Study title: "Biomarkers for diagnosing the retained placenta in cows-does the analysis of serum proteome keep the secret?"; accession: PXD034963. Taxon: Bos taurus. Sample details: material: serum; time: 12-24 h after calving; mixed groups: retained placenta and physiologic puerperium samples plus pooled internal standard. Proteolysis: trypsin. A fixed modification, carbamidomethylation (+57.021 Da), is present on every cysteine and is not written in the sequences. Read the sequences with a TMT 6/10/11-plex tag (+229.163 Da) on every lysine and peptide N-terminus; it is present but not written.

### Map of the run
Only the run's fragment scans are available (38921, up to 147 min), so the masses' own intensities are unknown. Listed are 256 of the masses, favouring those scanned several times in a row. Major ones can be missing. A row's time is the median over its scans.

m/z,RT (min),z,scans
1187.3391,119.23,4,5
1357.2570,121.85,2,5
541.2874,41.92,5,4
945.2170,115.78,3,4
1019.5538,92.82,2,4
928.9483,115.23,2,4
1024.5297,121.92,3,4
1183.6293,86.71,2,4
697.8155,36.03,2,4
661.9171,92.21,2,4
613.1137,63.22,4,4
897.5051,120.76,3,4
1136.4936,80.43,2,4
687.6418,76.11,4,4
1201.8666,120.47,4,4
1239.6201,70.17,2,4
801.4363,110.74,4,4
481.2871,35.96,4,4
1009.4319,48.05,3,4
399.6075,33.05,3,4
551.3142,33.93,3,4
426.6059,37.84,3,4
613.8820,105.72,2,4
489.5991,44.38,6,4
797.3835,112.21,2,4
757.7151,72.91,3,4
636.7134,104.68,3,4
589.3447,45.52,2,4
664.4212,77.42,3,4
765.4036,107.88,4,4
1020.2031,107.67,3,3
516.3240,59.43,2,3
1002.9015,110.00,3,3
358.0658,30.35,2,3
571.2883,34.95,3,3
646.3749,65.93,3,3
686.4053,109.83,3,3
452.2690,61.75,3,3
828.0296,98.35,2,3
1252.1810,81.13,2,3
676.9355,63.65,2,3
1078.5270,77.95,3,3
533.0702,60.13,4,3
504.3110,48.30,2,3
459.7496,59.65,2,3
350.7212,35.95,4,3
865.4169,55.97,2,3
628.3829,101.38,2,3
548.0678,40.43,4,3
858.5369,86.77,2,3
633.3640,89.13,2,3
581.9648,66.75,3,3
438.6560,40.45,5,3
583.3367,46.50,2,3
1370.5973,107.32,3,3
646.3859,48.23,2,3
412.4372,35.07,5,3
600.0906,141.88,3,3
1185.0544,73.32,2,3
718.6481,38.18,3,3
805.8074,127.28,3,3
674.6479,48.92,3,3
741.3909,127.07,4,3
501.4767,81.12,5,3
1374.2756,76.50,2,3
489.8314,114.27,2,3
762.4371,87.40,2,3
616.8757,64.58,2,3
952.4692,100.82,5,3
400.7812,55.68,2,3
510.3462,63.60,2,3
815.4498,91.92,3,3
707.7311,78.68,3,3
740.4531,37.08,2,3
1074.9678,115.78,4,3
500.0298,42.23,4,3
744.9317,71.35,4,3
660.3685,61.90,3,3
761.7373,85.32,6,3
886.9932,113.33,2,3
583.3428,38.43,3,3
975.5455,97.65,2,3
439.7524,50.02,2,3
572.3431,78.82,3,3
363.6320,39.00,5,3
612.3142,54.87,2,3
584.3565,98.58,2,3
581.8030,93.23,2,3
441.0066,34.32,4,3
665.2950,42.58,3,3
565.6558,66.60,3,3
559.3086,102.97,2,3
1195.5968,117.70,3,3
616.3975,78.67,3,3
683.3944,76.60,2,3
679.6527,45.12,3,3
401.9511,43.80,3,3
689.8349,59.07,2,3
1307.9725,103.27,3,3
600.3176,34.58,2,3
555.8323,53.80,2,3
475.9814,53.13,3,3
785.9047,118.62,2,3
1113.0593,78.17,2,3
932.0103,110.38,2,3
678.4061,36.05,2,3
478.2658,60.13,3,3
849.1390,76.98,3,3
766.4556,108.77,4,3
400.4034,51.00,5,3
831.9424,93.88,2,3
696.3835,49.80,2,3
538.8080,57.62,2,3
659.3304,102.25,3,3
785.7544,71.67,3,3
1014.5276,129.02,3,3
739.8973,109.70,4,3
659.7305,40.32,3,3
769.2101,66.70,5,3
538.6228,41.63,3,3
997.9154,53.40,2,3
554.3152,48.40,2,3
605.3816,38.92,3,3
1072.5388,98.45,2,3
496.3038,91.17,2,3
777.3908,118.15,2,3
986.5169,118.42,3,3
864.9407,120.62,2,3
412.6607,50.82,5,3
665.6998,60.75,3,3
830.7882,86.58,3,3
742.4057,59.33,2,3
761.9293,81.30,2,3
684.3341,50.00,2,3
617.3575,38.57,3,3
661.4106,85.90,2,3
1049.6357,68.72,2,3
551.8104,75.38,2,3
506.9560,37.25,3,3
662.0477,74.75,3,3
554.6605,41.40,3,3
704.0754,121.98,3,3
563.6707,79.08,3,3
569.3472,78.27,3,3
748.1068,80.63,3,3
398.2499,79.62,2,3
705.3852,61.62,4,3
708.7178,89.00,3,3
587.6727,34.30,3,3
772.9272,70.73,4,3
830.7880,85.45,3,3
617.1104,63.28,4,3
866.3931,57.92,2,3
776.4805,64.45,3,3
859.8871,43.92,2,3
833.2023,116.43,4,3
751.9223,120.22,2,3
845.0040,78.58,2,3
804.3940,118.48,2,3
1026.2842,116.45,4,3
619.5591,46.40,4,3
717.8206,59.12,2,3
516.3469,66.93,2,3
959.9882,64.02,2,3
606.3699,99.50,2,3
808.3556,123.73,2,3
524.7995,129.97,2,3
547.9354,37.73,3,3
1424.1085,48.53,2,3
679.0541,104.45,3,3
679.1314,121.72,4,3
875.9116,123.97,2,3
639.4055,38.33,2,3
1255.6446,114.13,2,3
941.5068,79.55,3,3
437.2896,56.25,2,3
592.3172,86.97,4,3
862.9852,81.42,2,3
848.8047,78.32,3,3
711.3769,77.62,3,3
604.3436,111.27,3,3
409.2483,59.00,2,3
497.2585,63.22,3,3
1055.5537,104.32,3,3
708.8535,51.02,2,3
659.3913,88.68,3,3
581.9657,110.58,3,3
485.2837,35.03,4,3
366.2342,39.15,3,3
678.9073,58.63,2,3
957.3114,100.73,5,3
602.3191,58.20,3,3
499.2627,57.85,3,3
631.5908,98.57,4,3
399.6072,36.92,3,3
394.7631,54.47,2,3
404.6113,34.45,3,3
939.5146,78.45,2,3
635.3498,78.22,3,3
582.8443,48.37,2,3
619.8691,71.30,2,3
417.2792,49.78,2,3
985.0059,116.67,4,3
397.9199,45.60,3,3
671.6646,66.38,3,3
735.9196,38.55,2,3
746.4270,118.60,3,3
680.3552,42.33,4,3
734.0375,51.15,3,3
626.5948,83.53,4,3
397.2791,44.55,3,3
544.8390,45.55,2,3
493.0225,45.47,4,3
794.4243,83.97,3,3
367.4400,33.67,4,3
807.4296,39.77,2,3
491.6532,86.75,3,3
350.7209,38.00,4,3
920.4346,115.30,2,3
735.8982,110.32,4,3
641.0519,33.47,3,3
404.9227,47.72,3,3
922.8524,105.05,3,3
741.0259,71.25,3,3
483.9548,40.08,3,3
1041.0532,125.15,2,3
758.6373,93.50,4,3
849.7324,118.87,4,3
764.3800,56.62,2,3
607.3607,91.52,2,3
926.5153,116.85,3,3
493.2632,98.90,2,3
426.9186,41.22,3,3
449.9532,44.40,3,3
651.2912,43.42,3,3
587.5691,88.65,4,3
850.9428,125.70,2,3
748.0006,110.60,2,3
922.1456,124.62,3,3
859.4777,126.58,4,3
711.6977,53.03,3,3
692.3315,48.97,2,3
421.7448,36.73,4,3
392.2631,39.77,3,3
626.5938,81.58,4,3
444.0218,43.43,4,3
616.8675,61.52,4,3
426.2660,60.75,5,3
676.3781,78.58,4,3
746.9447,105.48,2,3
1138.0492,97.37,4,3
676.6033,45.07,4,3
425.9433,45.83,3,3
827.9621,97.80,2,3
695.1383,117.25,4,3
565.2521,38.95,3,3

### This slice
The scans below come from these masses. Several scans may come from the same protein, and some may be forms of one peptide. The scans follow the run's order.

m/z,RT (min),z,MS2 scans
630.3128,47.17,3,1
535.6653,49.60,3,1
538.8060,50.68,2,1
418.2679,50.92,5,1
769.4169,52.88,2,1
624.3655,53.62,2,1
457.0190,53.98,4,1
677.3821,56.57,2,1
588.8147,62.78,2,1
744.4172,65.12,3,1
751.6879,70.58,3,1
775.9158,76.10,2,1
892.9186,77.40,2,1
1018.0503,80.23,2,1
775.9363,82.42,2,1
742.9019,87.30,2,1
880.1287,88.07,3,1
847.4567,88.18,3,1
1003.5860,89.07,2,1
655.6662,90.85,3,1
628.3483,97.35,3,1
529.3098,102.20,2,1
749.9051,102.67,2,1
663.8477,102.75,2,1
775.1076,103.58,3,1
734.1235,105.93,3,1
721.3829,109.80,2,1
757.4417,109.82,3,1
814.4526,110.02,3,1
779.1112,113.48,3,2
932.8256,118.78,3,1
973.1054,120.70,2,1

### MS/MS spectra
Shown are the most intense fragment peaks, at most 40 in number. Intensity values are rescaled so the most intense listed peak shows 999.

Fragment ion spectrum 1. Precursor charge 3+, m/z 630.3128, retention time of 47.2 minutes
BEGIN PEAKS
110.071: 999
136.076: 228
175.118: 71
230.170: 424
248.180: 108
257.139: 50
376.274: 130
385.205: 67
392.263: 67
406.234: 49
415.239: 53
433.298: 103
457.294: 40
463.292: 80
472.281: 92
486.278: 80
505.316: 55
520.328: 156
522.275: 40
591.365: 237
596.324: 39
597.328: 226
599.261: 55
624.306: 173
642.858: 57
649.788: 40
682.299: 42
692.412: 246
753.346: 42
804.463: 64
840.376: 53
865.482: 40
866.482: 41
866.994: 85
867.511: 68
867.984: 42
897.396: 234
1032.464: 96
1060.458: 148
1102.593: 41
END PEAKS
Putative peptide: YECASGYHTASGK - 99%
From: Coagulation factor XIII B chain (F13B, Q2TBQ1)
Fragment annotation:
mz,ion
110.071,imm(H)
136.076,imm(Y)
230.170,intact tag
376.274,y(1)
406.234,y(6)-H2O^2
415.239,y(6)^2
433.298,y(2)
520.328,y(3)
522.275,b(2)
591.365,y(4)
599.261,b(8)^2
624.306,prec-H2O^3
649.788,b(9)^2
682.299,b(3)
692.412,y(5)
753.346,b(4)
840.376,b(5)
897.396,b(6)
1032.464,a(7)
1060.458,b(7)

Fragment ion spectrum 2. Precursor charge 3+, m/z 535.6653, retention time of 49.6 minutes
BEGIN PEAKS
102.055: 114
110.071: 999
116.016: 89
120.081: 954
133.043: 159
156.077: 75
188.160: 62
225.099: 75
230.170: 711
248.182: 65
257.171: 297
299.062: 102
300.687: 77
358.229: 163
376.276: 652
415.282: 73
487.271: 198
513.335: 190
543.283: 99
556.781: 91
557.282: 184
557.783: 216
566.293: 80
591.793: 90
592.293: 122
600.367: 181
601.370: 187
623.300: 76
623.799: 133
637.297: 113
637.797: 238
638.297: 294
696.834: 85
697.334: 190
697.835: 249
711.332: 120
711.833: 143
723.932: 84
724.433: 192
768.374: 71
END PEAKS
Putative peptide: KIEEEAAK - 90%
From: Complement C5 (C5, F1MY85)
Fragment annotation:
mz,ion
102.055,imm(E)
230.170,intact tag
376.276,y(1)
415.282,b(3)^2

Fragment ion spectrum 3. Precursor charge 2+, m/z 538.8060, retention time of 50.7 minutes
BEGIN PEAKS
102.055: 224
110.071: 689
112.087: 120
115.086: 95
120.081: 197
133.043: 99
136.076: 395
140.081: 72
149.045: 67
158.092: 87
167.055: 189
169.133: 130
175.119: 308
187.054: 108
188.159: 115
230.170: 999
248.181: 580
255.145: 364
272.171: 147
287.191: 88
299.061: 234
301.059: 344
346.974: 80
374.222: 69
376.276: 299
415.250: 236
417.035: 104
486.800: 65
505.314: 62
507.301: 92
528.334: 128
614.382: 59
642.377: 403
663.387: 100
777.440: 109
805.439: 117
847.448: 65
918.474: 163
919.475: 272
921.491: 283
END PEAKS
Putative peptide: GQLNYPR - 99%
From: Coagulation factor XIII B chain (F13B, Q2TBQ1)
Fragment annotation:
mz,ion
112.087,imm(R-NH3)
136.076,imm(Y)
158.092,y(1)-NH3
175.119,y(1)
230.170,intact tag
255.145,y(2)-NH3
272.171,y(2)
287.191,b(1)
415.250,b(2)
528.334,b(3)
614.382,a(4)
642.377,b(4)
777.440,a(5)
805.439,b(5)

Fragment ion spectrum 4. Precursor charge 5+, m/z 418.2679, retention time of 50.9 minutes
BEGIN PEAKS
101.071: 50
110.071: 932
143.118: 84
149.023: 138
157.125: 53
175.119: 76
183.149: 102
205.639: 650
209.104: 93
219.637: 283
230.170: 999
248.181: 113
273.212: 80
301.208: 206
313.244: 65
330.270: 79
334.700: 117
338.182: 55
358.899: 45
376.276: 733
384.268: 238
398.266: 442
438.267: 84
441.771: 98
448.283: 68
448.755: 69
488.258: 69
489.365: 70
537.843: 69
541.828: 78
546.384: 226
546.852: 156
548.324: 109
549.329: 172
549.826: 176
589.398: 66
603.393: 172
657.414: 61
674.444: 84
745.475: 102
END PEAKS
Putative peptide: AHKPLSIHAQGIK - 99%
From: Coagulation factor V (F5, Q28107)
Fragment annotation:
mz,ion
101.071,imm(Q)
110.071,imm(H)
209.104,internal-HA
219.637,b(2)^2
230.170,intact tag
273.212,a(1)
301.208,b(1)
338.182,internal-SIH
376.276,y(1)
398.266,b(3)^2
438.267,b(2)
441.771,y(6)^2
448.283,b(8)^3
489.365,y(2)
537.843,b(6)-H2O^2
541.828,y(8)^2
546.384,y(3)
546.852,b(6)^2
548.324,internal-PLSIH
603.393,b(7)^2
657.414,y(4)-NH3
674.444,y(4)
745.475,y(5)

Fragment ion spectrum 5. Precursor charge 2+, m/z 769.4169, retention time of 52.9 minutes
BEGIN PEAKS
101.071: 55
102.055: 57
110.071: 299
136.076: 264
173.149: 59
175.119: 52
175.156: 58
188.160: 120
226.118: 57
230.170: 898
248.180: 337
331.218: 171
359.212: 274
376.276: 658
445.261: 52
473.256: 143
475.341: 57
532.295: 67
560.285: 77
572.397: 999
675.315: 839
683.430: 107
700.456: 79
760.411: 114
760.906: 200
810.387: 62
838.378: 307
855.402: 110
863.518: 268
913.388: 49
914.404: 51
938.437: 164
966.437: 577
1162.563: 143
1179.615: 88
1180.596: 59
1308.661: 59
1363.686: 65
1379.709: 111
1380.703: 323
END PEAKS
Putative peptide: ENSDYQPVK - 99%
From: Complement C5 (C5, F1MY85)
Fragment annotation:
mz,ion
101.071,imm(Q)
102.055,imm(E)
136.076,imm(Y)
226.118,internal-QP
230.170,intact tag
331.218,a(1)
359.212,b(1)
376.276,y(1)
445.261,a(2)
473.256,b(2)
475.341,y(2)
532.295,a(3)
560.285,b(3)
572.397,y(3)
675.315,b(4)
683.430,y(4)-NH3
700.456,y(4)
760.411,prec-H2O^2
760.906,prec-NH3^2
810.387,a(5)
838.378,b(5)
863.518,y(5)
938.437,a(6)
966.437,b(6)
1162.563,b(8)
1179.615,y(8)

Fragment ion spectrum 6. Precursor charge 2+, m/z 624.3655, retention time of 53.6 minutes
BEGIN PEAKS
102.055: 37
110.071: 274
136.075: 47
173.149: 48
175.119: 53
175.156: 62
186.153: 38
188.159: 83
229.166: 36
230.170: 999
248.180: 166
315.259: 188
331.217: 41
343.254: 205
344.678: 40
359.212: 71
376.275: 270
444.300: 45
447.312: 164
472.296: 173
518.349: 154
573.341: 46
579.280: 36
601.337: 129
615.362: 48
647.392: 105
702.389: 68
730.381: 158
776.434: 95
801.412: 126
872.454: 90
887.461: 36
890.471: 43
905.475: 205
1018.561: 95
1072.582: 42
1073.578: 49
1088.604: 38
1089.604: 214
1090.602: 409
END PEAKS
Putative peptide: IEEEAAK - 99%
From: Complement C5 (C5, F1MY85)
Fragment annotation:
mz,ion
102.055,imm(E)
230.170,intact tag
315.259,a(1)
343.254,b(1)
376.275,y(1)
444.300,a(2)
447.312,y(2)
472.296,b(2)
518.349,y(3)
573.341,a(3)
601.337,b(3)
615.362,prec-H2O^2
647.392,y(4)
702.389,a(4)
730.381,b(4)
776.434,y(5)
801.412,b(5)
872.454,b(6)
887.461,y(6)-H2O
905.475,y(6)

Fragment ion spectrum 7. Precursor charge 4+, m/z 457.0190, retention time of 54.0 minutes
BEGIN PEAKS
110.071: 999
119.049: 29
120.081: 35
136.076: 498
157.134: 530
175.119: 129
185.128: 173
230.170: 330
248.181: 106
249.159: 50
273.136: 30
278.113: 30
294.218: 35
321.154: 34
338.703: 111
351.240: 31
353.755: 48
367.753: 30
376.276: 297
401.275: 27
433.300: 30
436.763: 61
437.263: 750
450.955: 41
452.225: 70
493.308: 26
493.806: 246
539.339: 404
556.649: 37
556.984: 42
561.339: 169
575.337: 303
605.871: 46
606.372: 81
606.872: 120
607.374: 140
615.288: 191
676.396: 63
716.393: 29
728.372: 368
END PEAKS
Putative peptide: NKGDLYHYK - 99%
From: Complement C5 (C5, F1MY85)
Fragment annotation:
mz,ion
110.071,imm(H)
136.076,imm(Y)
230.170,intact tag
338.703,y(3)^2
351.240,b(2)^2
376.276,y(1)
437.263,b(4)^2
493.806,b(5)^2
539.339,y(2)
575.337,b(6)^2
676.396,y(3)
716.393,b(8)-H2O^2

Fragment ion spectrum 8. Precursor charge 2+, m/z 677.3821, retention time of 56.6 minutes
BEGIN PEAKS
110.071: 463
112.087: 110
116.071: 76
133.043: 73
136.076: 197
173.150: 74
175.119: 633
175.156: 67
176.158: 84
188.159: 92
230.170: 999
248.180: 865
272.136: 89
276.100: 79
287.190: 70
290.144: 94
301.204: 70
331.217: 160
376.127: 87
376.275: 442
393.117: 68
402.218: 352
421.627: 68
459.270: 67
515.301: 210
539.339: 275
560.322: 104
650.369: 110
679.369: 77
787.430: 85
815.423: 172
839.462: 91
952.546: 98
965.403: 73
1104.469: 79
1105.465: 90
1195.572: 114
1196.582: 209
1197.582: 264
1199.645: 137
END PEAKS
Putative peptide: GDLYHYK - 95%
From: Complement C5 (C5, F1MY85)
Fragment annotation:
mz,ion
110.071,imm(H)
136.076,imm(Y)
230.170,intact tag
287.190,b(1)
376.275,y(1)
402.218,b(2)
515.301,b(3)
539.339,y(2)
787.430,a(5)
815.423,b(5)
839.462,y(4)
952.546,y(5)

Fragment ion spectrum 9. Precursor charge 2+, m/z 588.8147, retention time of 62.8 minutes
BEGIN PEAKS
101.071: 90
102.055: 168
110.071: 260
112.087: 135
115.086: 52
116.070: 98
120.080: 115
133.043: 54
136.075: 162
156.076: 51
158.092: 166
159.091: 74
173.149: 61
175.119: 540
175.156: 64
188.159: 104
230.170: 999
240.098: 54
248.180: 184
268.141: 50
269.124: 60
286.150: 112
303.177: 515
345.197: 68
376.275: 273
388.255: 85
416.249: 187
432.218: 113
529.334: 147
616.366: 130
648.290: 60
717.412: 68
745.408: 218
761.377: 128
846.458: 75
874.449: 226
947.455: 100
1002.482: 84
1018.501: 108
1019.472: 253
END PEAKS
Putative peptide: WLSEEQR - 99%
From: Complement C5 (C5, F1MY85)
Fragment annotation:
mz,ion
101.071,imm(Q)
102.055,imm(E)
112.087,imm(R-NH3)
158.092,y(1)-NH3
159.091,imm(W)
175.119,y(1)
230.170,intact tag
286.150,y(2)-NH3
303.177,y(2)
388.255,a(1)
416.249,b(1)
432.218,y(3)
529.334,b(2)
616.366,b(3)
648.290,y(5)
717.412,a(4)
745.408,b(4)
761.377,y(6)
846.458,a(5)
874.449,b(5)

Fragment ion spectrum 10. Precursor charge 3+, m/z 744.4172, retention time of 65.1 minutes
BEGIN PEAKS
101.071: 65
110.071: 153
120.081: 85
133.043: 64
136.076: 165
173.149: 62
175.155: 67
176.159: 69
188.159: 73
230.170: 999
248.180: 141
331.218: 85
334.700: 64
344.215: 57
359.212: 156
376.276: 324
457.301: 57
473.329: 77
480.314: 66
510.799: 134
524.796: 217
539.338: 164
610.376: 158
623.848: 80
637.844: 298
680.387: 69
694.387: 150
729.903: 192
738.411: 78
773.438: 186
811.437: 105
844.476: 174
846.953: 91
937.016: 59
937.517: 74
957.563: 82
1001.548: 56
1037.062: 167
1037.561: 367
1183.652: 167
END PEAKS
Putative peptide: ETACKPEIAYAYK - 99%
From: Complement C5 (C5, F1MY85)
Fragment annotation:
mz,ion
133.043,imm(C(cam))
136.076,imm(Y)
230.170,intact tag
331.218,a(1)
359.212,b(1)
376.276,y(1)
524.796,b(5)^2
539.338,y(2)
610.376,y(3)
637.844,b(7)^2
694.387,b(8)^2
729.903,b(9)^2
738.411,prec-H2O^3
773.438,y(4)
811.437,b(10)^2
844.476,y(5)
846.953,b(11)^2
937.016,y(12)^2
937.517,y(12)^2+i
957.563,y(6)
1183.652,y(8)

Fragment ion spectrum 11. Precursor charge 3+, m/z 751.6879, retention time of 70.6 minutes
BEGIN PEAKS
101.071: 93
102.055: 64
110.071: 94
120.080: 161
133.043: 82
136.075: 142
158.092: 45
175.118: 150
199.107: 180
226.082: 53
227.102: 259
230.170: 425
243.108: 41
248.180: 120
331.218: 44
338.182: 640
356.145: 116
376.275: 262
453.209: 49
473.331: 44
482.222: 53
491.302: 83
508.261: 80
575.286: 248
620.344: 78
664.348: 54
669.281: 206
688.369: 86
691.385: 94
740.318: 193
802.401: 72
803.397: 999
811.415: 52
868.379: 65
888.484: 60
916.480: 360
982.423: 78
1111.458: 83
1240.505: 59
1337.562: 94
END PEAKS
Putative peptide: TEDLDLPEENQASEDYR - 90%
From: Complement C5 (C5, F1MY85)
Fragment annotation:
mz,ion
101.071,imm(Q)
102.055,imm(E)
136.075,imm(Y)
158.092,y(1)-NH3
175.118,y(1)
199.107,internal-PE-CO
227.102,internal-PE
230.170,intact tag
243.108,internal-NQ
331.218,b(1)
338.182,y(2)
356.145,internal-PEE
453.209,y(3)
575.286,b(3)
669.281,y(5)
688.369,b(4)
740.318,y(6)
803.397,b(5)
868.379,y(7)
888.484,a(6)
916.480,b(6)
982.423,y(8)
1111.458,y(9)
1240.505,y(10)
1337.562,y(11)

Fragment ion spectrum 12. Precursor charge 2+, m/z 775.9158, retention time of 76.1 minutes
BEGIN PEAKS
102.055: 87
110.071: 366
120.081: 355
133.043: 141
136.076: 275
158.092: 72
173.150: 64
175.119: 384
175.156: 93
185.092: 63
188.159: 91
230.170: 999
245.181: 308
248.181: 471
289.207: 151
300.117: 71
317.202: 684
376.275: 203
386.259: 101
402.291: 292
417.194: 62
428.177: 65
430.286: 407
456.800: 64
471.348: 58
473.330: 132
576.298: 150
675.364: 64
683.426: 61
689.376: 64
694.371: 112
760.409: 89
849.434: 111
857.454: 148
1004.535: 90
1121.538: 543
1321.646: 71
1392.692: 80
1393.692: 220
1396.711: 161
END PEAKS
Putative peptide: SIPSNEFLCVR - 99%
From: Complement C5 (C5, F1MY85)
Fragment annotation:
mz,ion
102.055,imm(E)
120.081,imm(F)
133.043,imm(C(cam))
158.092,y(1)-NH3
175.119,y(1)
185.092,internal-PS
230.170,intact tag
289.207,a(1)
317.202,b(1)
402.291,a(2)
417.194,y(3)-NH3
428.177,internal-PSNE
430.286,b(2)
694.371,y(5)
857.454,b(6)
1121.538,y(9)

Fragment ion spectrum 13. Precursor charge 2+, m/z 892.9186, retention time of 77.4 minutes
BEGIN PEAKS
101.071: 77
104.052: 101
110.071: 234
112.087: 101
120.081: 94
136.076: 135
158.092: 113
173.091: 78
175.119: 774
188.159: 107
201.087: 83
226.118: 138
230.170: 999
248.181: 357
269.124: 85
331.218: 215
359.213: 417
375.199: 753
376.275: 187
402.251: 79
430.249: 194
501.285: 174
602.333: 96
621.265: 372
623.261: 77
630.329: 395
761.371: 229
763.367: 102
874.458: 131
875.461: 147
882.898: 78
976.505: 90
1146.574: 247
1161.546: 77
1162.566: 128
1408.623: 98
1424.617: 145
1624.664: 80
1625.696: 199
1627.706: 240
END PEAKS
Putative peptide: no confident match
Seems to contain ions of: EAAEMLTADMDAER, 2+, precursor 891.42. Ions: y(1) 175.119, y(3) 375.199, b(2) 430.249, b(3) 501.285, y(5) 621.265, b(4) 630.329, b(5) 761.371, b(6) 874.458

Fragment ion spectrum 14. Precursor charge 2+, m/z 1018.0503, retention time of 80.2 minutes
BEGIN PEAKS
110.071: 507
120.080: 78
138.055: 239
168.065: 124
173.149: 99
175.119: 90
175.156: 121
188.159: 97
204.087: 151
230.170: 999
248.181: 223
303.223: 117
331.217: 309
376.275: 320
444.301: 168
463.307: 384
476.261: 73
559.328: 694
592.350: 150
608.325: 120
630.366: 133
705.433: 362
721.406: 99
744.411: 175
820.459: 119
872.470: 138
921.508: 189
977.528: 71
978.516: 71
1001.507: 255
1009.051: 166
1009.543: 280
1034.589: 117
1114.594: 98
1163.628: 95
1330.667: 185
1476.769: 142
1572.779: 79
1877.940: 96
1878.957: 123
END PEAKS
Putative peptide: TLDANQEITDLESK - 99%
From: Complement C5 (C5, F1MY85)
Fragment annotation:
mz,ion
230.170,intact tag
303.223,a(1)
331.217,b(1)
376.275,y(1)
444.301,b(2)
463.307,y(2)
559.328,b(3)
592.350,y(3)
630.366,b(4)
705.433,y(4)
744.411,b(5)
820.459,y(5)
872.470,b(6)
921.508,y(6)
1001.507,b(7)
1009.051,prec-H2O^2
1009.543,prec-NH3^2
1034.589,y(7)
1114.594,b(8)
1163.628,y(8)
1330.667,b(10)
1476.769,y(11)

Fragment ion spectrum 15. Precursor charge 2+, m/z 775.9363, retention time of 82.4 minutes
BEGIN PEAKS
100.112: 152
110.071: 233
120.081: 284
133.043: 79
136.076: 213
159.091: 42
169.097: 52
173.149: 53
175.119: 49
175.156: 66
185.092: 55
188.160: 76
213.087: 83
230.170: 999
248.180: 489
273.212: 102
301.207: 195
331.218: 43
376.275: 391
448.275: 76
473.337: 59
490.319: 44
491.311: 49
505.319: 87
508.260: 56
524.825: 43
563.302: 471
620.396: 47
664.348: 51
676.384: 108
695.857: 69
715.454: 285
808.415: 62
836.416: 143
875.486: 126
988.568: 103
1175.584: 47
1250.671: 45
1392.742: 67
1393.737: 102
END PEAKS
Putative peptide: AFDICPLEK - 99%
From: Complement C5 (C5, F1MY85)
Fragment annotation:
mz,ion
120.081,imm(F)
133.043,imm(C(cam))
230.170,intact tag
273.212,a(1)
301.207,b(1)
376.275,y(1)
448.275,b(2)
505.319,y(2)
563.302,b(3)
676.384,b(4)
715.454,y(4)
836.416,b(5)
875.486,y(5)
988.568,y(6)
1250.671,y(8)

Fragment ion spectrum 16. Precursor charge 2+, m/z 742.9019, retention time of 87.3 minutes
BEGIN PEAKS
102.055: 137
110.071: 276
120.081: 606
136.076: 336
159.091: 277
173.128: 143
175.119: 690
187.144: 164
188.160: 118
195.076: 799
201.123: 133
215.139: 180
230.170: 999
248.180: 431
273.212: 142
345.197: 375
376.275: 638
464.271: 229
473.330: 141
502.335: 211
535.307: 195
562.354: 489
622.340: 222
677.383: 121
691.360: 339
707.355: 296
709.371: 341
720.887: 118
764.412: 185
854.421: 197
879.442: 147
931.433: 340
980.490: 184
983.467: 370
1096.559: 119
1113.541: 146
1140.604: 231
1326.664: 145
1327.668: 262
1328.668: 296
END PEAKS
Putative peptide: DFTNFEITIR - 99%
From: Complement C5 (C5, F1MY85)
Fragment annotation:
mz,ion
102.055,imm(E)
120.081,imm(F)
175.119,y(1)
230.170,intact tag
345.197,b(1)
464.271,a(2)
502.335,y(4)
707.355,b(4)
854.421,b(5)
983.467,b(6)
1096.559,b(7)
1140.604,y(9)

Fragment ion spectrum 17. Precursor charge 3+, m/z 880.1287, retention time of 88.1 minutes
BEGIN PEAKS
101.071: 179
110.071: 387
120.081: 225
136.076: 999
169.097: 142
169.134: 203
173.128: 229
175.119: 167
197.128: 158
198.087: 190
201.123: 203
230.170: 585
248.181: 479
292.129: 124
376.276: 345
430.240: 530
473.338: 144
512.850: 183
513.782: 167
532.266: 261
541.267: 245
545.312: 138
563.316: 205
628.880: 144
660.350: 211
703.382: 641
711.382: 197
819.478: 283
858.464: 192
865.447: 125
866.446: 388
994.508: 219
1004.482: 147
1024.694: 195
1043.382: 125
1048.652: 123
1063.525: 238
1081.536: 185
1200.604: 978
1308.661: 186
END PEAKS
Putative peptide: LSDSAYQSINIP[+15.9949]VTQDMVPSAR at M+1 - 85% / something unlisted - 15%
From: Complement C5 (C5, F1MY85)
Fragment annotation:
mz,ion
101.071,imm(Q)
136.076,imm(Y)
175.119,y(1)
230.170,intact tag
430.240,y(4)
545.312,b(3)
660.350,y(6)
703.382,b(5)
866.446,b(6)
994.508,b(7)
1004.482,y(9)
1063.525,b(8)-H2O
1081.536,b(8)
1308.661,b(10)

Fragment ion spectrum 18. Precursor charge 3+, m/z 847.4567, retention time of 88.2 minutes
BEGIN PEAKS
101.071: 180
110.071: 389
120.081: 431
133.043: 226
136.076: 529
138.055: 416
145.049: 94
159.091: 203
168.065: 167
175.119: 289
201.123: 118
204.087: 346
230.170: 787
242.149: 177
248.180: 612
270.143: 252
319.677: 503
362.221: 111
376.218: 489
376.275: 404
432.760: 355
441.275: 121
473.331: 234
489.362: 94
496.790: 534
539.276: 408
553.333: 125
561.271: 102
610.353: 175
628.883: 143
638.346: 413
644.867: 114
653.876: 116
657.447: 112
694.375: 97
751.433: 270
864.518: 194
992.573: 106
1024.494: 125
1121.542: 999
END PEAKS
Against scan 12, this peptide measures about 989.53 Da heavier. The peaks in common include that scan's y(1), y(5) and y(9).
Putative peptide: DGHVILQLNSIPSNEFLCVR - 99%
From: Complement C5 (C5, F1MY85)
Fragment annotation:
mz,ion
101.071,imm(Q)
110.071,imm(H)
120.081,imm(F)
133.043,imm(C(cam))
175.119,y(1)
201.123,internal-SI
230.170,intact tag
242.149,internal-LQ
270.143,b(3)^2
319.677,b(4)^2
376.218,b(5)^2
432.760,b(6)^2
496.790,b(7)^2
539.276,b(3)
553.333,b(8)^2
561.271,y(9)^2
610.353,b(9)^2
638.346,b(4)
644.867,b(10)-H2O^2
653.876,b(10)^2
694.375,y(5)
751.433,b(5)
864.518,b(6)
992.573,b(7)
1024.494,y(8)
1121.542,y(9)

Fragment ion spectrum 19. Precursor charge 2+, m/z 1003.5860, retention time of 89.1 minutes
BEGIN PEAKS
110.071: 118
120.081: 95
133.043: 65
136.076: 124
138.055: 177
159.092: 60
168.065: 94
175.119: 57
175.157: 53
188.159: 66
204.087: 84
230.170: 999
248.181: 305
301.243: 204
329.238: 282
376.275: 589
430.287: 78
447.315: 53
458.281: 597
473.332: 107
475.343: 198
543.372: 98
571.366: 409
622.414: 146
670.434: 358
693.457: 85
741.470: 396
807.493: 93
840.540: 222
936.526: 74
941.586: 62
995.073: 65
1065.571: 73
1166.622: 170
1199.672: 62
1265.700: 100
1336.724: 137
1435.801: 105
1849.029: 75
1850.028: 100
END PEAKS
Putative peptide: VEIVAVTEENAFVK - 99%
From: Complement C5 (C5, F1MY85)
Fragment annotation:
mz,ion
120.081,imm(F)
230.170,intact tag
301.243,a(1)
329.238,b(1)
376.275,y(1)
430.287,a(2)
458.281,b(2)
475.343,y(2)
543.372,a(3)
571.366,b(3)
622.414,y(3)
670.434,b(4)
693.457,y(4)
741.470,b(5)
807.493,y(5)
840.540,b(6)
936.526,y(6)
941.586,b(7)
995.073,prec-NH3^2
1065.571,y(7)
1166.622,y(8)
1199.672,b(9)
1265.700,y(9)
1336.724,y(10)
1435.801,y(11)

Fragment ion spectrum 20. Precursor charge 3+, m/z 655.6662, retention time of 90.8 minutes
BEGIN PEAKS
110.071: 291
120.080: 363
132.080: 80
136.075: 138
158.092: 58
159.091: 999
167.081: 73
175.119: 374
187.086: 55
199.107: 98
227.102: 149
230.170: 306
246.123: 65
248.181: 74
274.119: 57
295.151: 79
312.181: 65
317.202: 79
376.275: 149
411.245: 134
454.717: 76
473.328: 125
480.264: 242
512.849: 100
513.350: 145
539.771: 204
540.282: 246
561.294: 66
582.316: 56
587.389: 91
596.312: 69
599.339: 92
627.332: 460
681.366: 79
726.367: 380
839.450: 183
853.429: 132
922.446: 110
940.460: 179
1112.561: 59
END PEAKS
Putative peptide: SYFPESWLWEVHR - 99%
From: Complement C5 (C5, F1MY85)
Fragment annotation:
mz,ion
110.071,imm(H)
120.080,imm(F)
136.075,imm(Y)
158.092,y(1)-NH3
159.091,imm(W)
175.119,y(1)
199.107,internal-PE-CO
227.102,internal-PE
230.170,intact tag
246.123,internal-SW-CO
274.119,internal-SW
295.151,y(2)-NH3
312.181,y(2)
317.202,b(1)
411.245,y(3)
480.264,b(2)
540.282,y(4)
599.339,a(3)
627.332,b(3)
726.367,y(5)
839.450,y(6)
853.429,b(5)
922.446,b(6)-H2O
940.460,b(6)
1112.561,y(8)

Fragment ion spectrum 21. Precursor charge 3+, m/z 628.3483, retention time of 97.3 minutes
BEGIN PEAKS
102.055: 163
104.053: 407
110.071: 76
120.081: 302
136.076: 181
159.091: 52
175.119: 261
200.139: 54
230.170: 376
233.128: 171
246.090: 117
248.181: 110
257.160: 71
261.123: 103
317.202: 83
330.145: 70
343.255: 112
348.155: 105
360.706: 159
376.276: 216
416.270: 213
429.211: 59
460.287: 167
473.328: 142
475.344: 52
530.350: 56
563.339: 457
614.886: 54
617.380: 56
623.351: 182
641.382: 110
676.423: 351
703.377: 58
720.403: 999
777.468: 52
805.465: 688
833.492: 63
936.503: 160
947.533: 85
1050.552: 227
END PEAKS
Putative peptide: SVFLEMNIPYSVVR - 99%
From: Complement C5 (C5, F1MY85)
Fragment annotation:
mz,ion
102.055,imm(E)
104.053,imm(M)
120.081,imm(F)
136.076,imm(Y)
175.119,y(1)
230.170,intact tag
233.128,internal-PY-CO
246.090,internal-MN
257.160,y(2)-NH3
261.123,internal-PY
317.202,b(1)
330.145,internal-PYS-H2O
348.155,internal-PYS
360.706,y(6)^2
416.270,b(2)
460.287,y(4)
563.339,b(3)
623.351,y(5)
676.423,b(4)
703.377,y(6)-NH3
720.403,y(6)
777.468,a(5)
805.465,b(5)
833.492,y(7)
936.503,b(6)
947.533,y(8)
1050.552,b(7)

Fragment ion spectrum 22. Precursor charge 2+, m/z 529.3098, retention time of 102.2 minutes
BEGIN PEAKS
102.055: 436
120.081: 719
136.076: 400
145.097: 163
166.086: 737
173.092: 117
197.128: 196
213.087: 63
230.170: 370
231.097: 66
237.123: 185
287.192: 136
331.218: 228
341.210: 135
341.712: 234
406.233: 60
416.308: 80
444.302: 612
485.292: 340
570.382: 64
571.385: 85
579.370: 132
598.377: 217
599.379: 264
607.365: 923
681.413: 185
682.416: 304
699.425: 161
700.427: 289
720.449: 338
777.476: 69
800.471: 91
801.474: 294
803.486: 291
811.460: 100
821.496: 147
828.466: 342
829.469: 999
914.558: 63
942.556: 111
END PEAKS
Putative peptide: TLYLTAF - 99%
From: Complement C5 (C5, F1MY85)
Fragment annotation:
mz,ion
120.081,imm(F)
136.076,imm(Y)
145.097,internal-TA-CO
166.086,y(1)
173.092,internal-TA
230.170,intact tag
237.123,y(2)
331.218,b(1)
416.308,a(2)
444.302,b(2)
579.370,a(3)
607.365,b(3)
720.449,b(4)
803.486,b(5)-H2O
821.496,b(5)

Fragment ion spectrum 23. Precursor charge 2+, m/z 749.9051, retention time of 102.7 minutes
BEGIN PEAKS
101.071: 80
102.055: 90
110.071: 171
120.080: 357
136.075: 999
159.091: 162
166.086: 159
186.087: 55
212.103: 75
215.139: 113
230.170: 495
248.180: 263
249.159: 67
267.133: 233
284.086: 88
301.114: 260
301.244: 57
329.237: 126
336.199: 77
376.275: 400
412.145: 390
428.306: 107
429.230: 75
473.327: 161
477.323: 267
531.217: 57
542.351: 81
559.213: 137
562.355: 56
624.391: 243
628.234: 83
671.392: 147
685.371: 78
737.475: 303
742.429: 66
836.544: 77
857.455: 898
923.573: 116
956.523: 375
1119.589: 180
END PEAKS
Putative peptide: VVNEADVYITF - 99%
From: Complement C5 (C5, F1MY85)
Fragment annotation:
mz,ion
102.055,imm(E)
120.080,imm(F)
136.075,imm(Y)
166.086,y(1)
215.139,internal-IT
230.170,intact tag
267.133,y(2)
301.244,a(1)
329.237,b(1)
428.306,b(2)
542.351,b(3)
671.392,b(4)
742.429,b(5)
857.455,b(6)
956.523,b(7)
1119.589,b(8)

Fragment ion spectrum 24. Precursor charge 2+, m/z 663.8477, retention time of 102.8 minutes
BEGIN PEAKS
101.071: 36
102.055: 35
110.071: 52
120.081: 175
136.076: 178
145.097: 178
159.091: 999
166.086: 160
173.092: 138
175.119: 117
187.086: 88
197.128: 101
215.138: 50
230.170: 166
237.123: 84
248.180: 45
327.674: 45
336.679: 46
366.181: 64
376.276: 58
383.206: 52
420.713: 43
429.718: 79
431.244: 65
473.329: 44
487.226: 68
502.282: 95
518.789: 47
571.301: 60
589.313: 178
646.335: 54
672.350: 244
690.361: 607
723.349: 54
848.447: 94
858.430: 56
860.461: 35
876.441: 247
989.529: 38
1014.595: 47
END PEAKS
Putative peptide: GGSASTWLTAF - 99%
From: Complement C5 (C5, F1MY85)
Fragment annotation:
mz,ion
120.081,imm(F)
145.097,internal-TA-CO
159.091,imm(W)
166.086,y(1)
173.092,internal-TA
197.128,internal-LT-H2O
215.138,internal-LT
230.170,intact tag
237.123,y(2)
431.244,b(3)
502.282,b(4)
571.301,b(5)-H2O
589.313,b(5)
672.350,b(6)-H2O
690.361,b(6)
848.447,a(7)
858.430,b(7)-H2O
876.441,b(7)
989.529,b(8)

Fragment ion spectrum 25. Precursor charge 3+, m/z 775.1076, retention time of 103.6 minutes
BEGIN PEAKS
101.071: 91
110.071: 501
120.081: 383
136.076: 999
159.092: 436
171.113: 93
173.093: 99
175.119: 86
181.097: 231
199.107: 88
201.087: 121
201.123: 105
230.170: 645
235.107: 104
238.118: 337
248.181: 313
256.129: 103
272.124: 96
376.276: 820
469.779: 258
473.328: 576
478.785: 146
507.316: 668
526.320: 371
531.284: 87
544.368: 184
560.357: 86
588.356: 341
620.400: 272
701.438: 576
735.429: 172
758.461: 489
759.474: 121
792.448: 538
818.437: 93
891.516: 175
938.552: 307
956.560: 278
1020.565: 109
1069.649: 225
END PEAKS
Putative peptide: TSGLLGPTLYAEVGDIMK - 99%
From: Coagulation factor V (F5, Q28107)
Fragment annotation:
mz,ion
136.076,imm(Y)
171.113,internal-GL
173.093,internal-AE-CO
181.097,internal-PT-H2O
199.107,internal-PT
201.087,internal-AE
230.170,intact tag
235.107,internal-YA
238.118,internal-GPT-H2O
256.129,internal-GPT
272.124,internal-VGD
376.276,y(1)
507.316,y(2)
560.357,a(4)
588.356,b(4)
620.400,y(3)
701.438,b(5)
735.429,y(4)
758.461,b(6)
792.448,y(5)
891.516,y(6)
938.552,b(8)-H2O
956.560,b(8)
1020.565,y(7)
1069.649,b(9)

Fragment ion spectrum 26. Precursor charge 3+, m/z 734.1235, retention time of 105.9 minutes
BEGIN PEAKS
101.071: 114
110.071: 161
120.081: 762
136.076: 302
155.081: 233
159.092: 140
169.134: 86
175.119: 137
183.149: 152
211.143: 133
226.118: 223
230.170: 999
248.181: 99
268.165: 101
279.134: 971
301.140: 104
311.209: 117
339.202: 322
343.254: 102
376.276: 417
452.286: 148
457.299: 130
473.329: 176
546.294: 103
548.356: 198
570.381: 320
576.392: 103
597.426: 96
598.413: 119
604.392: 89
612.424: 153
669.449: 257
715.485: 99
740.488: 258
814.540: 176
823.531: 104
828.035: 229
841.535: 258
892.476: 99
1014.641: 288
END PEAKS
Putative peptide: LNLVATPLFVKPGIPY - 99%
From: Complement C5 (C5, F1MY85)
Fragment annotation:
mz,ion
120.081,imm(F)
136.076,imm(Y)
155.081,internal-PG
183.149,internal-PL-CO
211.143,internal-PL
230.170,intact tag
268.165,internal-PGI
279.134,y(2)
343.254,b(1)
457.299,b(2)
546.294,y(5)
570.381,b(3)
669.449,b(4)
740.488,b(5)
814.540,internal-PLFVK
823.531,b(6)-H2O
828.035,b(11)^2
841.535,b(6)

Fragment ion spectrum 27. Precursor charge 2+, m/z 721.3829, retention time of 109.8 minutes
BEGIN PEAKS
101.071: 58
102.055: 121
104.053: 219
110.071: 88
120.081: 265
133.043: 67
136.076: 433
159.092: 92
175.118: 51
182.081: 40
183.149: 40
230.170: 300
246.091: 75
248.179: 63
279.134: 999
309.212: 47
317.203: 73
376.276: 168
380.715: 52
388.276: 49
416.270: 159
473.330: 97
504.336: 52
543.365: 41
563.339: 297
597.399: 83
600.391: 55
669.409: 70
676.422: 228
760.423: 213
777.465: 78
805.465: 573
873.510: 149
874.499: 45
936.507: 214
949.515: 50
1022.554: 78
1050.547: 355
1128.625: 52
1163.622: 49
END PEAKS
Against scan 21, the neutral mass is about 441.27 Da lighter. The peaks in common include that scan's b(1), b(2), b(3), b(4), b(5), b(6) and b(7). Shifted by that mass: that scan's y(5) to 182.081 (y(1) here), y(6) to 279.134 (y(2) here).
Putative peptide: SVFLEMNIPY - 99%
From: Complement C5 (C5, F1MY85)
Fragment annotation:
mz,ion
102.055,imm(E)
104.053,imm(M)
120.081,imm(F)
136.076,imm(Y)
182.081,y(1)
230.170,intact tag
246.091,internal-MN
279.134,y(2)
317.203,b(1)
388.276,a(2)
416.270,b(2)
563.339,b(3)
676.422,b(4)
777.465,a(5)
805.465,b(5)
936.507,b(6)
1022.554,a(7)
1050.547,b(7)
1163.622,b(8)

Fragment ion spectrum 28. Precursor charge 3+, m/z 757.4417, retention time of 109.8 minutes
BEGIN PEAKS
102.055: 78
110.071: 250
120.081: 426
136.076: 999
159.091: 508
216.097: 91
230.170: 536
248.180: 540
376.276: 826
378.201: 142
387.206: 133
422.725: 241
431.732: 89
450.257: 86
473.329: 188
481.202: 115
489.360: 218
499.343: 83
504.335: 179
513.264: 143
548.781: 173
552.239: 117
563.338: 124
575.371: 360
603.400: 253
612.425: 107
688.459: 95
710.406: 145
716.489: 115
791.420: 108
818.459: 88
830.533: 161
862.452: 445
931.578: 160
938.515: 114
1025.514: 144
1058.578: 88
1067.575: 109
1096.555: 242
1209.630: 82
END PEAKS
Putative peptide: M[+15.9949]VETTAYALLTNLNLK at M+1 - 70% / something unlisted - 30%
From: Complement C5 (C5, F1MY85), if the peptide is right
Fragment annotation:
mz,ion
102.055,imm(E)
136.076,imm(Y)
230.170,intact tag
376.276,y(1)
489.360,y(2)
603.400,y(3)
716.489,y(4)
830.533,y(5)
931.578,y(6)

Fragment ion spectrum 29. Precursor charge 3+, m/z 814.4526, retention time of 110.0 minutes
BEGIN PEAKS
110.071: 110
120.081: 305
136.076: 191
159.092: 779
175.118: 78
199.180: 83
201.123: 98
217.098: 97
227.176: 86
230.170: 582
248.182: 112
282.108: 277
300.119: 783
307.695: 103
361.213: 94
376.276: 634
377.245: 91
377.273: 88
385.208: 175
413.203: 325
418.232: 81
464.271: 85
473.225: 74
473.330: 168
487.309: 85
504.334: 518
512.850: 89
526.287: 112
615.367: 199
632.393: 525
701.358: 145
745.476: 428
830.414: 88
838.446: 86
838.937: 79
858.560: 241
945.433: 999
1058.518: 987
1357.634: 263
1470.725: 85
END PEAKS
Putative peptide: MGPWEDIPSDLLLLQQK - 99%
From: Coagulation factor V (F5, Q28107)
Fragment annotation:
mz,ion
159.092,imm(W)
199.180,internal-LL-CO
227.176,internal-LL
230.170,intact tag
282.108,internal-PSD-H2O
300.119,internal-PSD
361.213,b(1)
376.276,y(1)
413.203,internal-DIPS
418.232,b(2)
487.309,y(2)-NH3
504.334,y(2)
526.287,internal-PSDLL
615.367,y(3)-NH3
632.393,y(3)
701.358,b(4)
745.476,y(4)
830.414,b(5)
858.560,y(5)
945.433,b(6)
1058.518,b(7)
1357.634,b(10)
1470.725,b(11)

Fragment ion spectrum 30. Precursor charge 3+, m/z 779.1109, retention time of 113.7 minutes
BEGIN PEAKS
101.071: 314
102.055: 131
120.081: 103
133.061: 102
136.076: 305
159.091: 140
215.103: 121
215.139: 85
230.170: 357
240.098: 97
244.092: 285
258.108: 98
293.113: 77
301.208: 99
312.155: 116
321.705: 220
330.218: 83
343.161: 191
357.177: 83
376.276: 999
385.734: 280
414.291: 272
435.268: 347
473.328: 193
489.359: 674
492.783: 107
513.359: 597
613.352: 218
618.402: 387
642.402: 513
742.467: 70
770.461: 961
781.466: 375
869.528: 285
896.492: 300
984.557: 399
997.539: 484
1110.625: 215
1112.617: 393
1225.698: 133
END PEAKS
Putative peptide: ALVEQVDQLLTDYEIK - 99%
From: Complement C5 (C5, F1MY85)
Fragment annotation:
mz,ion
101.071,imm(Q)
102.055,imm(E)
136.076,imm(Y)
215.103,internal-VD
215.139,internal-LT
230.170,intact tag
240.098,internal-EQ-H2O
244.092,internal-DQ
258.108,internal-EQ
293.113,internal-YE
301.208,b(1)
343.161,internal-QVD
357.177,internal-VEQ
376.276,y(1)
414.291,b(2)
489.359,y(2)
513.359,b(3)
618.402,y(3)
642.402,b(4)
742.467,a(5)
770.461,b(5)
781.466,y(4)
869.528,b(6)
896.492,y(5)
984.557,b(7)
997.539,y(6)
1110.625,y(7)
1112.617,b(8)
1225.698,b(9)

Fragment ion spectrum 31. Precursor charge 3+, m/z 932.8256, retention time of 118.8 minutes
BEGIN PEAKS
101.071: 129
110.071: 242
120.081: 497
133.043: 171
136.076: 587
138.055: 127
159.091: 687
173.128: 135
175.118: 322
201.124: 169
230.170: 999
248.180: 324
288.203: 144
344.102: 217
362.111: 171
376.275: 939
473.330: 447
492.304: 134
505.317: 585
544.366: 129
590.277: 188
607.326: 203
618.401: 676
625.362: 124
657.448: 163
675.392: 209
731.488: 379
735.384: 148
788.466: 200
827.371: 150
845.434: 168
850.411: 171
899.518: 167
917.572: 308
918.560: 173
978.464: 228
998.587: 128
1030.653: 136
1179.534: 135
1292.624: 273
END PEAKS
Putative peptide: YVDQN[+0.9840]QNSICNSLLWLIEK - 50% / YVDQN[+0.9840]QNSICNSLLWLLEK - 50%
Leucine and isoleucine cannot be told apart here.
From: Complement C5 (C5, F1MY85)
Fragment annotation (best match):
mz,ion
101.071,imm(Q)
133.043,imm(C(cam))
136.076,imm(Y)
159.091,imm(W)
173.128,internal-SI-CO
201.124,internal-SI
230.170,intact tag
344.102,internal-CNS-H2O
362.111,internal-CNS
376.275,y(1)
492.304,b(2)
505.317,y(2)
607.326,b(3)
618.401,y(3)
731.488,y(4)
735.384,b(4)
850.411,b(5)
917.572,y(5)
978.464,b(6)
1030.653,y(6)
1179.534,b(8)
1292.624,b(9)

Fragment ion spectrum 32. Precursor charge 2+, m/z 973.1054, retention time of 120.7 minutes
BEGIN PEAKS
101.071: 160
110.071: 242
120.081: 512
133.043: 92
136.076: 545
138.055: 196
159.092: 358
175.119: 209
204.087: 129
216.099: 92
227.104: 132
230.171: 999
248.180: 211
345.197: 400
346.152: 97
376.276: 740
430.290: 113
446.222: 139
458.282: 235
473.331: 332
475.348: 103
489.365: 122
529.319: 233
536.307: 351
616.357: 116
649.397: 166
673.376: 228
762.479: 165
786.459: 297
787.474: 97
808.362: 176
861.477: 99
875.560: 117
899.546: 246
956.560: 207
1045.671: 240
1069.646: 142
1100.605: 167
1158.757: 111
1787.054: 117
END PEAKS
Putative peptide: DLASGLIGLLLICK at M+1 - 99%
From: Coagulation factor V (F5, Q28107)
Fragment annotation:
mz,ion
133.043,imm(C(cam))
216.099,internal-ASG
230.171,intact tag
345.197,b(1)
376.276,y(1)
430.290,a(2)
458.282,b(2)
529.319,b(3)
536.307,y(2)
616.357,b(4)
649.397,y(3)
673.376,b(5)
762.479,y(4)
786.459,b(6)
875.560,y(5)
899.546,b(7)
956.560,b(8)
1045.671,y(7)
1069.646,b(9)
1158.757,y(8)

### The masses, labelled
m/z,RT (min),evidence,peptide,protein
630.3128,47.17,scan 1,YECASGYHTASGK,F13B
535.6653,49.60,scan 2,KIEEEAAK,Complement C5 (F1MY85)
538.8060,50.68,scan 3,GQLNYPR,F13B
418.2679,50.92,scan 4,AHKPLSIHAQGIK,F5
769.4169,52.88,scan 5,ENSDYQPVK,Complement C5 (F1MY85)
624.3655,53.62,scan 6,IEEEAAK,Complement C5 (F1MY85)
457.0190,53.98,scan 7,NKGDLYHYK,Complement C5 (F1MY85)
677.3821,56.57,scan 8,GDLYHYK,Complement C5 (F1MY85)
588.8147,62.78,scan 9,WLSEEQR,Complement C5 (F1MY85)
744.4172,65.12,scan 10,ETACKPEIAYAYK,Complement C5 (F1MY85)
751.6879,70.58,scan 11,TEDLDLPEENQASEDYR,Complement C5 (F1MY85)
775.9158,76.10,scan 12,SIPSNEFLCVR,Complement C5 (F1MY85)
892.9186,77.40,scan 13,no label,-
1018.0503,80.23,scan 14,TLDANQEITDLESK,Complement C5 (F1MY85)
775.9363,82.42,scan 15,AFDICPLEK,Complement C5 (F1MY85)
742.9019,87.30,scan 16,DFTNFEITIR,Complement C5 (F1MY85)
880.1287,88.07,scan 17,LSDSAYQSINIP[+15.9949]VTQDMVPSAR at M+1,Complement C5 (F1MY85)
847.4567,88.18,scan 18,DGHVILQLNSIPSNEFLCVR,Complement C5 (F1MY85)
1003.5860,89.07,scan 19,VEIVAVTEENAFVK,Complement C5 (F1MY85)
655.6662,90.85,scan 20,SYFPESWLWEVHR,Complement C5 (F1MY85)
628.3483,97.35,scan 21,SVFLEMNIPYSVVR,Complement C5 (F1MY85)
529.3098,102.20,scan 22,TLYLTAF,Complement C5 (F1MY85)
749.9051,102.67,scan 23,VVNEADVYITF,Complement C5 (F1MY85)
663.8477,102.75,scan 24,GGSASTWLTAF,Complement C5 (F1MY85)
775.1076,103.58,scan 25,TSGLLGPTLYAEVGDIMK,F5
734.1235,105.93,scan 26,LNLVATPLFVKPGIPY,Complement C5 (F1MY85)
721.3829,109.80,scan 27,SVFLEMNIPY,Complement C5 (F1MY85)
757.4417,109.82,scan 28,M[+15.9949]VETTAYALLTNLNLK at M+1 (uncertain),"Complement C5 (F1MY85), if the peptide is right"
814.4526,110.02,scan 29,MGPWEDIPSDLLLLQQK,F5
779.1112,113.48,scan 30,ALVEQVDQLLTDYEIK,Complement C5 (F1MY85)
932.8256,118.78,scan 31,YVDQN[+0.9840]QNSICNSLLWLIEK (I or L uncertain),Complement C5 (F1MY85)
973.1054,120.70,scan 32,DLASGLIGLLLICK at M+1,F5

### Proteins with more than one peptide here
- Scans 1 and 3: 2 peptides of Coagulation factor XIII B chain (F13B, Q2TBQ1). These scans cover residues 178-190 and 639-645 of its 661 residues.
- Scans 2, 5, 6, 7, 8, 9, 10, 11, 12, 14, 15, 16, 17, 18, 19, 20, 21, 22, 23, 24, 26, 27, 30 and 31: 24 peptides of Complement C5 (C5, F1MY85). These scans cover residues 242-251, 259-269, 354-369, 394-407, 437-453, 518-539, 682-689, 767-779, 822-835, 1071-1081, 1092-1110, 1120-1128, 1141-1147, 1155-1163, 1273-1279, 1319-1327, 1439-1474 and 1548-1574 of its 1677 residues. Scan 28 may belong here too.
- Scans 4, 25, 29 and 32: 4 peptides of Coagulation factor V (F5, Q28107). These scans cover residues 82-99, 106-118, 513-526 and 908-924 of its 2211 residues.